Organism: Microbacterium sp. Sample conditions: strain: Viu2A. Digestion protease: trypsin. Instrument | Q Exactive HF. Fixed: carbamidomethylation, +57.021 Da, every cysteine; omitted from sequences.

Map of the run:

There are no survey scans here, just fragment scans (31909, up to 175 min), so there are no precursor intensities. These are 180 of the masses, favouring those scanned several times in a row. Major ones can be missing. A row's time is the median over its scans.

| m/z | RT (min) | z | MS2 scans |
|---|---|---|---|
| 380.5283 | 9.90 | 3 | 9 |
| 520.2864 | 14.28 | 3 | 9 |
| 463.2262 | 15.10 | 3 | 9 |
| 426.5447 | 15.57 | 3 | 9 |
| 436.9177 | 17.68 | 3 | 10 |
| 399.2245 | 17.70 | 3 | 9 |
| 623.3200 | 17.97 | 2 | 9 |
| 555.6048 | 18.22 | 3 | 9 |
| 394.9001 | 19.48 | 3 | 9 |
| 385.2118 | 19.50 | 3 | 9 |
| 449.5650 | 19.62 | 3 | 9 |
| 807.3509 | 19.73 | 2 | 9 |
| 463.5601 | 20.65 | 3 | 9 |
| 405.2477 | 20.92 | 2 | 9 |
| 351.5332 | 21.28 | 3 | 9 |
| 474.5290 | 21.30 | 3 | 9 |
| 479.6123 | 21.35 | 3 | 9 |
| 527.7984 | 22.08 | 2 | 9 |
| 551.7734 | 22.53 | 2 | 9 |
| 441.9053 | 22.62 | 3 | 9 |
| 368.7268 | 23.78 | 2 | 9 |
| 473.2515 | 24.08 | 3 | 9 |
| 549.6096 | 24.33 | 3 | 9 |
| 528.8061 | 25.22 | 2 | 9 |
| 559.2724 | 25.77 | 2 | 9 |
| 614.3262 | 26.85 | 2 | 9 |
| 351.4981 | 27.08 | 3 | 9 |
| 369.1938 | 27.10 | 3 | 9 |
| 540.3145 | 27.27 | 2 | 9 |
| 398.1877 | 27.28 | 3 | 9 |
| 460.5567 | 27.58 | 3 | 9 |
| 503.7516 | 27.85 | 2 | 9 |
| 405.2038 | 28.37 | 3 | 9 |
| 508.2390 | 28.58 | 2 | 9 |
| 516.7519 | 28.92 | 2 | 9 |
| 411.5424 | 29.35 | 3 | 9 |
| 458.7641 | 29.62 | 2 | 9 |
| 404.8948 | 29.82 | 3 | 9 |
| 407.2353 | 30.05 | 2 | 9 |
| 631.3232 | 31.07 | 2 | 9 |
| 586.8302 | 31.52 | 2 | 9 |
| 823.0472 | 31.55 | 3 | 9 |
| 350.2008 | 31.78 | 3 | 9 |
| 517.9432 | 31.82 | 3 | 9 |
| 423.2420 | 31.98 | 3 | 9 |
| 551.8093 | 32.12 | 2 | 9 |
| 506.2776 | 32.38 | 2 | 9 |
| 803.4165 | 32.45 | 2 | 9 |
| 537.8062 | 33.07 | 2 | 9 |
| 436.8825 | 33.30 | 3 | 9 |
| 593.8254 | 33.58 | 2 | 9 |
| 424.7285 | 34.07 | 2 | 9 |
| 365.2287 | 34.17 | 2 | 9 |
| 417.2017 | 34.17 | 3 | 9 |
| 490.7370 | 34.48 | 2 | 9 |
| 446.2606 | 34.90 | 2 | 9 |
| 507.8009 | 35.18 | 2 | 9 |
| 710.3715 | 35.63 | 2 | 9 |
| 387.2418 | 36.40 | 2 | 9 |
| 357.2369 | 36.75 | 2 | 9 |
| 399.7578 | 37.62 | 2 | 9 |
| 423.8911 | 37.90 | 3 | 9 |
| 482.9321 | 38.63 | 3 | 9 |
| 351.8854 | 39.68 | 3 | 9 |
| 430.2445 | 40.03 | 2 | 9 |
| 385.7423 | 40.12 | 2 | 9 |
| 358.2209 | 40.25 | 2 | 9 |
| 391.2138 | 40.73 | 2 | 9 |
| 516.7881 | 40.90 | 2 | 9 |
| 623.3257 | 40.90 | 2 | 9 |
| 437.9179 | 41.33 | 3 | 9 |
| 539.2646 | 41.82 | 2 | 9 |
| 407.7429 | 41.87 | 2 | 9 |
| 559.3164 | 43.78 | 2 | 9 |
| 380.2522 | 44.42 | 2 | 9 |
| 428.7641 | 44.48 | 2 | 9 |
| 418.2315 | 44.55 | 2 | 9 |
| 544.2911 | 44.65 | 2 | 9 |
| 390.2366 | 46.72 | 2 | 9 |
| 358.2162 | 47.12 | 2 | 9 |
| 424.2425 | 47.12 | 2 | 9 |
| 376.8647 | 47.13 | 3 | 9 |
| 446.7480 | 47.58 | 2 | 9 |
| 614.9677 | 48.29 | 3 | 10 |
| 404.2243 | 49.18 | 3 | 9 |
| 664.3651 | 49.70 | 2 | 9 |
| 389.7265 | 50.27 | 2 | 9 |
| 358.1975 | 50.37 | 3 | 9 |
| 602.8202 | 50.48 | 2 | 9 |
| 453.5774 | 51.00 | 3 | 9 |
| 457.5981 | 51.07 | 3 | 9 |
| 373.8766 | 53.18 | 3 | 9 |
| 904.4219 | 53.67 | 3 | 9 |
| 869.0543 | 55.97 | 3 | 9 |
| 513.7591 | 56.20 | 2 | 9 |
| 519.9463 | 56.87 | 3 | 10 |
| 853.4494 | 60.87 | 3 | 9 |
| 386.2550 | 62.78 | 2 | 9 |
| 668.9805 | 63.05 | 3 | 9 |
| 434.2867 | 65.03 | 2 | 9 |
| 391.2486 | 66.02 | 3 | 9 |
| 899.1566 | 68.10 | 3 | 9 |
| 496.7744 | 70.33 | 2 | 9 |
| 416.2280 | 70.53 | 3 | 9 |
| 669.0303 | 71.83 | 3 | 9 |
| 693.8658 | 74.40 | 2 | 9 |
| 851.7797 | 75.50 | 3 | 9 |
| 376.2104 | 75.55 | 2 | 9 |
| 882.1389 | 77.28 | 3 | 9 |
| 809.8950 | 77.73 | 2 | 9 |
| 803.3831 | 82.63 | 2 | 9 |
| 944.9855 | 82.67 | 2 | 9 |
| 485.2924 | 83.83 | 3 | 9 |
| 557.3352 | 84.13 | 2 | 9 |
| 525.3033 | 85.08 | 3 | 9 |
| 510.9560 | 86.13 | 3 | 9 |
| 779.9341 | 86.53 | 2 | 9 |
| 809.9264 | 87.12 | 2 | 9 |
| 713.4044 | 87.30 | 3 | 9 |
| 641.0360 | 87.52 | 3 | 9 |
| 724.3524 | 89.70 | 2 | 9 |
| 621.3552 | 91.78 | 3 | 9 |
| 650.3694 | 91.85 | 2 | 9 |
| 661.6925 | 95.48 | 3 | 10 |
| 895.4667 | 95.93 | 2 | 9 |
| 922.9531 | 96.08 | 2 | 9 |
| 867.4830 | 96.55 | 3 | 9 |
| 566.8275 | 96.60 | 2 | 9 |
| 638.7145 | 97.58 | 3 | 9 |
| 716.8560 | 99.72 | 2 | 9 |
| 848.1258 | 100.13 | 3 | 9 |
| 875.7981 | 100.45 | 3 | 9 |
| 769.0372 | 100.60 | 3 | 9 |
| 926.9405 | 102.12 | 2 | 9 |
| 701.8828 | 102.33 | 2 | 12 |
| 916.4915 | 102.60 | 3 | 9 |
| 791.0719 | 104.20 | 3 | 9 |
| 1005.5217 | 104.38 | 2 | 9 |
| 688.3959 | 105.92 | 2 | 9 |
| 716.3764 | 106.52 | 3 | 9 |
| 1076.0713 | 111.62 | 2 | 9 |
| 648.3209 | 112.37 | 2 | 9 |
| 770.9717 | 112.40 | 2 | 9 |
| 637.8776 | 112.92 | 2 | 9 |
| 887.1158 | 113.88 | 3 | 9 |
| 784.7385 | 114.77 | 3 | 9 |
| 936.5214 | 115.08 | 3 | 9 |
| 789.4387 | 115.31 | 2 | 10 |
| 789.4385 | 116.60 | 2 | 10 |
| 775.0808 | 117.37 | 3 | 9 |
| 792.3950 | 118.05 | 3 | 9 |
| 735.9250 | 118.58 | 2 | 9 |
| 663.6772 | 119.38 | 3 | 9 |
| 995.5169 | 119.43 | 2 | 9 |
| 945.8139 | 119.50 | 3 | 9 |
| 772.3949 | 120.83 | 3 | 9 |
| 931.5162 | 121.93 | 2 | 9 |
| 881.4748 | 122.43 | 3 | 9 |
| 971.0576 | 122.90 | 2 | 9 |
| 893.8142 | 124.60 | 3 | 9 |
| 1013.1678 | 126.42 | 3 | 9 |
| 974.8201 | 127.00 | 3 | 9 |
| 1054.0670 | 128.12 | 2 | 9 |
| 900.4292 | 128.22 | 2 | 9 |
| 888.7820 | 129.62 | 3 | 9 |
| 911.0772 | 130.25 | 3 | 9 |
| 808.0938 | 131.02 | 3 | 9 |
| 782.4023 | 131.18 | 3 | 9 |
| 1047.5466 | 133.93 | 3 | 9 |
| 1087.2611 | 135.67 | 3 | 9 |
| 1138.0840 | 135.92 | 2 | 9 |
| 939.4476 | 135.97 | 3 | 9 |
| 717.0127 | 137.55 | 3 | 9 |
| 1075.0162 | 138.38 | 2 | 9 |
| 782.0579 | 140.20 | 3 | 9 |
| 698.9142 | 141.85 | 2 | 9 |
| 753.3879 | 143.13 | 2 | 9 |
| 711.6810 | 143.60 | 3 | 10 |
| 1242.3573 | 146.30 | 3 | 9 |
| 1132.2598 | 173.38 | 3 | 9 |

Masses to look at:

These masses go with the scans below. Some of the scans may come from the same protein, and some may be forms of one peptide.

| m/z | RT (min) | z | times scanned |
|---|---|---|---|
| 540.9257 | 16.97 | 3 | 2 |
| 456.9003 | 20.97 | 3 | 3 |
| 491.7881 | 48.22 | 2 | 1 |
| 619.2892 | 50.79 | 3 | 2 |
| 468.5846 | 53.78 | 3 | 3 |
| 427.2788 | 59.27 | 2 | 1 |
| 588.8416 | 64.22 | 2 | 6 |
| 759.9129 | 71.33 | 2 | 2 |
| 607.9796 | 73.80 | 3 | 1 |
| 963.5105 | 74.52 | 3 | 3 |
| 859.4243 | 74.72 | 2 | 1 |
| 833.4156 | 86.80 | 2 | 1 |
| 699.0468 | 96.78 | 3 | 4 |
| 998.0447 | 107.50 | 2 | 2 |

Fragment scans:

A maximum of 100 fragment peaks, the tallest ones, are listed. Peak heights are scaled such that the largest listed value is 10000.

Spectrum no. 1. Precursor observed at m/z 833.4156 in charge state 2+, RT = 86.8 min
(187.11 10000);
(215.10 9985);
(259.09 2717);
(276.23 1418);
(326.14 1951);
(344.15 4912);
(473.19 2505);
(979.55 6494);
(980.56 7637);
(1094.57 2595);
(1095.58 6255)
Peaks accounted for: 979.55: y9, 1094.57: y10 +D, 215.10: b2 +DV, 344.15: b3 +E, 473.19: b4 +E, 326.14: b3-H2O, 187.11: a2, 259.09: internal-EE, 980.56: y9 iso1
Match: DVEEVDPSSTLALYK (0.90)
Protein: Glycoside hydrolase family 13 protein (F6W70_11525, A0AAD3ZY46, Microbacterium maritypicum)

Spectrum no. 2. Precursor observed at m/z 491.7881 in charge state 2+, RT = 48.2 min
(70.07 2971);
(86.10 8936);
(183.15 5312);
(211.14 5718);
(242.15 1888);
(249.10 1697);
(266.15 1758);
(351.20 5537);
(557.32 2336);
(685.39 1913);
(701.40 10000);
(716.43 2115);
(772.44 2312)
Peaks accounted for: 701.40: y7, 351.20: y7^2, 772.44: y8 +A, 211.14: b2 +LP, 183.15: a2, 70.07: P immonium, 86.10: L/I immonium
Match: LPAPLSATGR (0.60)
Protein: IclR family transcriptional regulator (F6W70_15040, A0AAD3X234, Microbacterium maritypicum), if the peptide is right

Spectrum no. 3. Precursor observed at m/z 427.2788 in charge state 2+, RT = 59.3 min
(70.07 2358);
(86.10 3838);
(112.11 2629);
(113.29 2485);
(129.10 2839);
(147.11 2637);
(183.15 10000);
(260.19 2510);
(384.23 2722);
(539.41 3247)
Peaks accounted for: 147.11: y1 +K, 260.19: y2 +L, 384.23: b4, 129.10: y1-H2O, 70.07: P immonium, 86.10: L/I immonium
Match: QVGVPILK (0.90)
Protein: Xylose transport system permease protein XylH (NS220_09925, A0A147EWM9, Microbacterium testaceum)

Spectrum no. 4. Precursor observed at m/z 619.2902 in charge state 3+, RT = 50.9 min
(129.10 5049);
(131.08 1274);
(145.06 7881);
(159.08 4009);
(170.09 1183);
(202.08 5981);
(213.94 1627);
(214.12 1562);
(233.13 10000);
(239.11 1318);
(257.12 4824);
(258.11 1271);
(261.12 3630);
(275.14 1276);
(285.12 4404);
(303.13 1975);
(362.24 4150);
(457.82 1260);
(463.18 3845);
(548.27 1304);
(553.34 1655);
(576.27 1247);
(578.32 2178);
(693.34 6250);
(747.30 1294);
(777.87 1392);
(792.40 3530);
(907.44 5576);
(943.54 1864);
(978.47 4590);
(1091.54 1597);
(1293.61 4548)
Peaks accounted for: 362.24: y3 +KSK, 578.32: y5 +TD, 693.34: y6 +D, 792.40: y7 +V, 907.44: y8 +D, 978.47: y9 +A, 1091.54: y10 +L, 1293.61: y12 +SD, 145.06: b2 +SG, 202.08: b3 +G, 303.13: b4 +T, 129.10: y1-H2O, 285.12: b4-H2O, 747.30: b8-H2O, 275.14: a4, 131.08: internal-GT-CO, 159.08: internal-GT, 233.13: internal-PY-CO, 261.12: internal-PY, 463.18: internal-PYSD, 576.27: internal-PYSDL
Match: SGGTPYSDLADVDTDKSK (0.99)
Protein: MetQ/NlpA family ABC transporter substrate-binding protein (NMQ05_05960, A0ACD4B9F6, Microbacterium maritypicum)

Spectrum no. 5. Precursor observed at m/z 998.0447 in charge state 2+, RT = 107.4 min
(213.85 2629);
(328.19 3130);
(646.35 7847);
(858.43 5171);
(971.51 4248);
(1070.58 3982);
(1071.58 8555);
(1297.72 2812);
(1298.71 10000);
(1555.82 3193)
Peaks accounted for: 646.35: y6, 858.43: y8 +PD, 971.51: y9 +L, 1070.58: y10 +V, 1297.72: y13 +GGI, 328.19: b3 +LVD
Match: LVDLADAGGIVLPDGEVVSR (0.90)
Protein: Aminopeptidase (MLI01_27680, A0A4Y4BD97, Microbacterium maritypicum)

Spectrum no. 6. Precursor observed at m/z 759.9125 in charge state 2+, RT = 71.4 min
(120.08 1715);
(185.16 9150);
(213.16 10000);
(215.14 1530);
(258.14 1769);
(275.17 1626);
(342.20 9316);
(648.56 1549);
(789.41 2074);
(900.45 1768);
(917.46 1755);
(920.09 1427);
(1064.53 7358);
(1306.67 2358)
Peaks accounted for: 275.17: y2 +QK, 789.41: y7, 917.46: y8 +Q, 1064.53: y9 +F, 1306.67: y11 +EI, 213.16: b2 +LV, 342.20: b3 +E, 258.14: y2-NH3, 900.45: y8-NH3, 185.16: a2, 120.08: F immonium
Match: LVEIFQTNEAVQK (0.99)
Protein: MetQ/NlpA family ABC transporter substrate-binding protein (NMQ05_05960, A0ACD4B9F6, Microbacterium maritypicum)

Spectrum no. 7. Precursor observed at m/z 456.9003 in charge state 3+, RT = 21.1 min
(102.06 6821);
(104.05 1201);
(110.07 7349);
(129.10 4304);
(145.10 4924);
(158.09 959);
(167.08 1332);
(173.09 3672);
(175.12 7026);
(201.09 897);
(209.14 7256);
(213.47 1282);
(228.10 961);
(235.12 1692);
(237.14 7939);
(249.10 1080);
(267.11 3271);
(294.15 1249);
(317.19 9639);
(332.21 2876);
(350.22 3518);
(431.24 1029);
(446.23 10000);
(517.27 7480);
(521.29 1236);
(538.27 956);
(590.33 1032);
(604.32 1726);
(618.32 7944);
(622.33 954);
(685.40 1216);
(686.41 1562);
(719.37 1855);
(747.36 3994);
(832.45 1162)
Peaks accounted for: 175.12: y1 +R, 317.19: y3 +AA, 446.23: y4 +E, 517.27: y5 +A, 618.32: y6 +T, 747.36: y7 +E, 237.14: b2 +HV, 350.22: b3 +I, 521.29: b5 +NG, 622.33: b6 +T, 158.09: y1-NH3, 332.21: b3-H2O, 604.32: b6-H2O, 209.14: a2, 201.09: internal-AE, 102.06: E immonium, 110.07: H immonium
Match: HVINGTETAEAAR (0.99)
Protein: methylmalonate-semialdehyde dehydrogenase (CoA acylating) (F6W70_04280, A0AAD3X3M2, Microbacterium maritypicum)
Likely co-fragmented peptide: TAEHVIESAERK [z=3] - 173.09: b2, 538.27: b5, 590.33: y5, 719.37: y6, 832.45: y7

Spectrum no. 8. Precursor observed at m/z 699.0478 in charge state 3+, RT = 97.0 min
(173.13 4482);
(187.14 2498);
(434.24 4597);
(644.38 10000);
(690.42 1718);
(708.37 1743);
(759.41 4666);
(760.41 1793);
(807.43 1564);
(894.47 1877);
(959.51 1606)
Peaks accounted for: 434.24: y4, 644.38: y6 +PI, 759.41: y7 +D, 959.51: y9 +TV, 708.37: b6, 807.43: b7 +V, 894.47: b8 +S, 187.14: a2
Match: TLEHLNVSLETVDPIMGVK (0.90)
Protein: Argininosuccinate synthase (argG, A0ACD4B6H0, Microbacterium maritypicum)

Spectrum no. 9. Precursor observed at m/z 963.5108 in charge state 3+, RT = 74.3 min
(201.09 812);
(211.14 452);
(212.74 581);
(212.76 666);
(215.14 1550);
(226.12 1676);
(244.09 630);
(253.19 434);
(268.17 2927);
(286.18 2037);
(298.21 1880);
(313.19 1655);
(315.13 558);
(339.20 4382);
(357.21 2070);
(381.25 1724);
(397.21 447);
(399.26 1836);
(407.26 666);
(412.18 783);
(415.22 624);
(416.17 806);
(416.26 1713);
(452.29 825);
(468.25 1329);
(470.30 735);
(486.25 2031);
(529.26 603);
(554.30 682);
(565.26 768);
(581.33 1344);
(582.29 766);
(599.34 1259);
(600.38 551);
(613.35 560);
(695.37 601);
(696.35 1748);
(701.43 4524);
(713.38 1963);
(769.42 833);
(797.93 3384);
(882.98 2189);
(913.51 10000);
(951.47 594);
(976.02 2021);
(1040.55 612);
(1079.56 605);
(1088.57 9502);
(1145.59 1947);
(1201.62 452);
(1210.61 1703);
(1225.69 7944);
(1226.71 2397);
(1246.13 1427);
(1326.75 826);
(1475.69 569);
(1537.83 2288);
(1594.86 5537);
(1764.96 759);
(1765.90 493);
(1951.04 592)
Peaks accounted for: 416.26: y4, 600.38: y6 +AI, 701.43: y7 +T, 913.51: y9 +PD, 1225.69: y12 +PSK, 613.35: y12^2, 1326.75: y13 +T, 1537.83: y15 +PN, 769.42: y15^2, 1594.86: y16 +G, 797.93: y16^2, 1764.96: y18 +GI, 882.98: y18^2, 1951.04: y20 +GE, 976.02: y20^2, 1088.57: y22^2 +PQ, 1145.59: y23^2 +N, 298.21: b3 +LAL, 399.26: b4 +T, 470.30: b5 +A, 599.34: b6 +E, 713.38: b7 +N, 1079.56: y22-H2O^2, 381.25: b4-H2O, 452.29: b5-H2O, 581.33: b6-H2O, 695.37: b7-H2O, 696.35: b7-NH3, 201.09: internal-AE, 215.14: internal-LT, 226.12: internal-PQ, 244.09: internal-EN, 268.17: internal-IGP, 286.18: internal-ALT, 313.19: internal-PSK, 315.13: internal-AEN, 357.21: internal-ALTA, 412.18: internal-AENP, 415.22: internal-LTAE, 582.29: internal-PQGEGI
Match: LALTAENPQGEGIGPNTPSKPDTAIGLAR (0.99)
Protein: Glycoside hydrolase family 13 protein (F6W70_11525, A0AAD3ZY46, Microbacterium maritypicum)

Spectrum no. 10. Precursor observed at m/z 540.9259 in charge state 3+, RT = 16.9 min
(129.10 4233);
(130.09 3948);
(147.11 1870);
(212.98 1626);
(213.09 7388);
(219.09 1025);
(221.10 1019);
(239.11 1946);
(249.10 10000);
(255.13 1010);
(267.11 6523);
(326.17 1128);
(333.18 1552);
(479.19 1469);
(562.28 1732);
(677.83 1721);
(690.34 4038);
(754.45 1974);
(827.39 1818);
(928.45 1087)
Peaks accounted for: 147.11: y1 +K, 333.18: y3 +GE, 562.28: y5 +TQ, 690.34: y6 +Q, 827.39: y7 +H, 928.45: y8 +T, 677.83: y12^2, 267.11: b2 +(ac)-SH, 479.19: b4 +PD, 129.10: y1-H2O, 130.09: y1-NH3, 249.10: b2-H2O, 239.11: a2, 213.09: internal-PD
Match: (ac)-SHPDITTHQTQGEK (0.99)
Protein: Agglutinin receptor (PWF71_04080, A0AAJ6AQC7, Microbacterium maritypicum)

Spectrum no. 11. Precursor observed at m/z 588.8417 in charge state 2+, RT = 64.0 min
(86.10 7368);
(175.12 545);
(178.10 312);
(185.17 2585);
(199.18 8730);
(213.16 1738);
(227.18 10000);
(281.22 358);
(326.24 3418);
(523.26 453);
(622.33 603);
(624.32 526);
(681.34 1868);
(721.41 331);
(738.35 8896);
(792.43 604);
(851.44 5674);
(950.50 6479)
Peaks accounted for: 175.12: y1 +R, 523.26: y5, 681.34: y7 +GT, 738.35: y8 +G, 851.44: y9 +L, 950.50: y10 +V, 227.18: b2 +II, 326.24: b3 +V, 199.18: a2, 185.17: internal-IV-CO, 213.16: internal-IV, 86.10: L/I immonium
Match: IIVLGGTGYAGR (0.99)
Protein: NAD(P)H-binding protein (PWF71_12820, A0AAJ5V9B4, Microbacterium maritypicum)

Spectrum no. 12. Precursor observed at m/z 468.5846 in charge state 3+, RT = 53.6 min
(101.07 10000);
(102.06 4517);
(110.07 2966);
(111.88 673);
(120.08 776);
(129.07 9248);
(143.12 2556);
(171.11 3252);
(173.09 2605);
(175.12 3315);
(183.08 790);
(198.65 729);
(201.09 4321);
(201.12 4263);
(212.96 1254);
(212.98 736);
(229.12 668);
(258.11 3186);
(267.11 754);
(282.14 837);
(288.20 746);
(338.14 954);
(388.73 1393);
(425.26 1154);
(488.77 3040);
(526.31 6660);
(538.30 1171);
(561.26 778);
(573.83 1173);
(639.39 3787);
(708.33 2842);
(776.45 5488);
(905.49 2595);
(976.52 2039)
Peaks accounted for: 175.12: y1 +R, 288.20: y2 +L, 425.26: y3 +H, 526.31: y4 +T, 639.39: y5 +L, 776.45: y6 +H, 388.73: y6^2, 905.49: y7 +E, 976.52: y8 +A, 488.77: y8^2, 538.30: y9^2 +V, 573.83: y10^2 +A, 129.07: b2 +GA, 258.11: b3 +E, 101.07: a2, 143.12: internal-AV-CO, 171.11: internal-AV, 173.09: internal-AE-CO, 183.08: internal-AE-H2O, 201.09: internal-AE, 267.11: internal-EH, 338.14: internal-AEH, 102.06: E immonium, 110.07: H immonium
Match: GAEAVAEHLTHLR (0.99)
Protein: Aminopeptidase (MLI01_27680, A0A4Y4BD97, Microbacterium maritypicum)

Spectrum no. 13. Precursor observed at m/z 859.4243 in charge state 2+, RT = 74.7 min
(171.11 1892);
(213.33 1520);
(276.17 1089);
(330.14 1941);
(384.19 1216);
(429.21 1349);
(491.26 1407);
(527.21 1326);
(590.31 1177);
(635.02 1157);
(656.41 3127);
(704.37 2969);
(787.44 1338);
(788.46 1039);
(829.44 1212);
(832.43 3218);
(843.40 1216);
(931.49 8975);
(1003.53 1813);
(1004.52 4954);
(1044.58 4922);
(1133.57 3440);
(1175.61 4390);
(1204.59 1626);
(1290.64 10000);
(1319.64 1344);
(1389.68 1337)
Peaks accounted for: 276.17: y2 +TR, 656.41: y6, 787.44: y7 +M, 1003.53: y9 +SE, 171.11: b2 +IG
Match: IGAGTDAESEMGPLITR (0.90)
Protein: methylmalonate-semialdehyde dehydrogenase (CoA acylating) (F6W70_04280, A0AAD3X3M2, Microbacterium maritypicum)
Likely co-fragmented peptide: SGANVDMIVQNVSATGR [z=2] - 330.14: b4, 429.21: b5, 491.26: y5, 704.37: y7, 832.43: y8, 931.49: y9, 1044.58: y10

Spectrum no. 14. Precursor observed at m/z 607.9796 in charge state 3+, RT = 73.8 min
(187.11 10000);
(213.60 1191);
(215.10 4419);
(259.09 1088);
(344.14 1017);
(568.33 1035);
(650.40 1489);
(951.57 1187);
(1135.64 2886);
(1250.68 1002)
Compared with scan 1, this peptide measures about 156.10 Da heavier. Recurring here: scan 1's b2 and b3. Moved by the same mass: that scan's y9 to 1135.64 (y10 here), y10 to 1250.68 (y11 here).
Peaks accounted for: 650.40: y5, 951.57: y8 +STL, 1135.64: y10 +PS, 568.33: y10^2, 1250.68: y11 +D, 215.10: b2 +DV, 344.14: b3 +E, 187.11: a2, 259.09: internal-EE
Match: DVEEVDPSSTLALYKR (0.90)
Protein: Glycoside hydrolase family 13 protein (F6W70_11525, A0AAD3ZY46, Microbacterium maritypicum)

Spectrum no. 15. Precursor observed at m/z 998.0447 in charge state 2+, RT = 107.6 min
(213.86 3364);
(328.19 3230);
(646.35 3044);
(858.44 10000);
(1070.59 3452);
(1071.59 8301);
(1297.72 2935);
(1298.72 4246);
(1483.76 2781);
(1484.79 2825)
Same precursor as scan 5 and at about the same time. The peaks in common include that scan's b3, y6, y8, y10 and y13.
Peaks accounted for: 646.35: y6, 858.44: y8 +PD, 1070.59: y10 +VL, 1297.72: y13 +GGI, 1483.76: y15 +DA, 328.19: b3 +LVD, 1298.72: y13 iso1
Match: LVDLADAGGIVLPDGEVVSR (0.90)
Protein: Aminopeptidase (MLI01_27680, A0A4Y4BD97, Microbacterium maritypicum)

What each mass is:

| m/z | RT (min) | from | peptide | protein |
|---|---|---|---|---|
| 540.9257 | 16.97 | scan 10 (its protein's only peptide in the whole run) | (ac)-SHPDITTHQTQGEK | Agglutinin receptor (A0AAJ6AQC7) (rests on one peptide) |
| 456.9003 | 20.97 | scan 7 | HVINGTETAEAAR | methylmalonate-semialdehyde dehydrogenase (CoA acylating) (A0AAD3X3M2) |
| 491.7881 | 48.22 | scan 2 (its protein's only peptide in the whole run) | LPAPLSATGR (uncertain) | IclR family transcriptional regulator (A0AAD3X234), if the peptide is right (rests on one peptide) |
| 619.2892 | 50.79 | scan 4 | SGGTPYSDLADVDTDKSK | MetQ/NlpA family ABC transporter substrate-binding protein (A0ACD4B9F6) |
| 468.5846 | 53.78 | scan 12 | GAEAVAEHLTHLR | Aminopeptidase (A0A4Y4BD97) |
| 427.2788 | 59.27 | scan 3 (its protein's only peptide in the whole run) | QVGVPILK | Xylose transport system permease protein XylH (A0A147EWM9) (rests on one peptide) |
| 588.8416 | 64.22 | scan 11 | IIVLGGTGYAGR | NAD(P)H-binding protein (A0AAJ5V9B4) |
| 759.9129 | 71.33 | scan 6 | LVEIFQTNEAVQK | MetQ/NlpA family ABC transporter substrate-binding protein (A0ACD4B9F6) |
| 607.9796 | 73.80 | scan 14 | DVEEVDPSSTLALYKR | Glycoside hydrolase family 13 protein (A0AAD3ZY46) |
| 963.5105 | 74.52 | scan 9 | LALTAENPQGEGIGPNTPSKPDTAIGLAR | Glycoside hydrolase family 13 protein (A0AAD3ZY46) |
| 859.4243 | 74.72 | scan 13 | IGAGTDAESEMGPLITR | methylmalonate-semialdehyde dehydrogenase (CoA acylating) (A0AAD3X3M2) |
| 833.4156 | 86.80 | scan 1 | DVEEVDPSSTLALYK | Glycoside hydrolase family 13 protein (A0AAD3ZY46) |
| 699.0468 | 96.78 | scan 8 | TLEHLNVSLETVDPIMGVK | argG |
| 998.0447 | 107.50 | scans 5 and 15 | LVDLADAGGIVLPDGEVVSR | Aminopeptidase (A0A4Y4BD97) |

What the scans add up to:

- Scans 1, 9 and 14: 3 peptides of Glycoside hydrolase family 13 protein (F6W70_11525, A0AAD3ZY46, Microbacterium maritypicum). These scans cover residues 347-375 and 464-479 of its 556 residues.
- Scans 4 and 6: 2 peptides of MetQ/NlpA family ABC transporter substrate-binding protein (NMQ05_05960, A0ACD4B9F6, Microbacterium maritypicum). These scans cover residues 168-185 and 256-268 of its 303 residues.
- Scans 5, 12 and 15: 2 peptides of Aminopeptidase (MLI01_27680, A0A4Y4BD97, Microbacterium maritypicum). These scans cover residues 108-120 and 211-230 of its 417 residues.
- Scans 7 and 13: 2 peptides of methylmalonate-semialdehyde dehydrogenase (CoA acylating) (F6W70_04280, A0AAD3X3M2, Microbacterium maritypicum). These scans cover residues 6-18 and 309-325 of its 494 residues.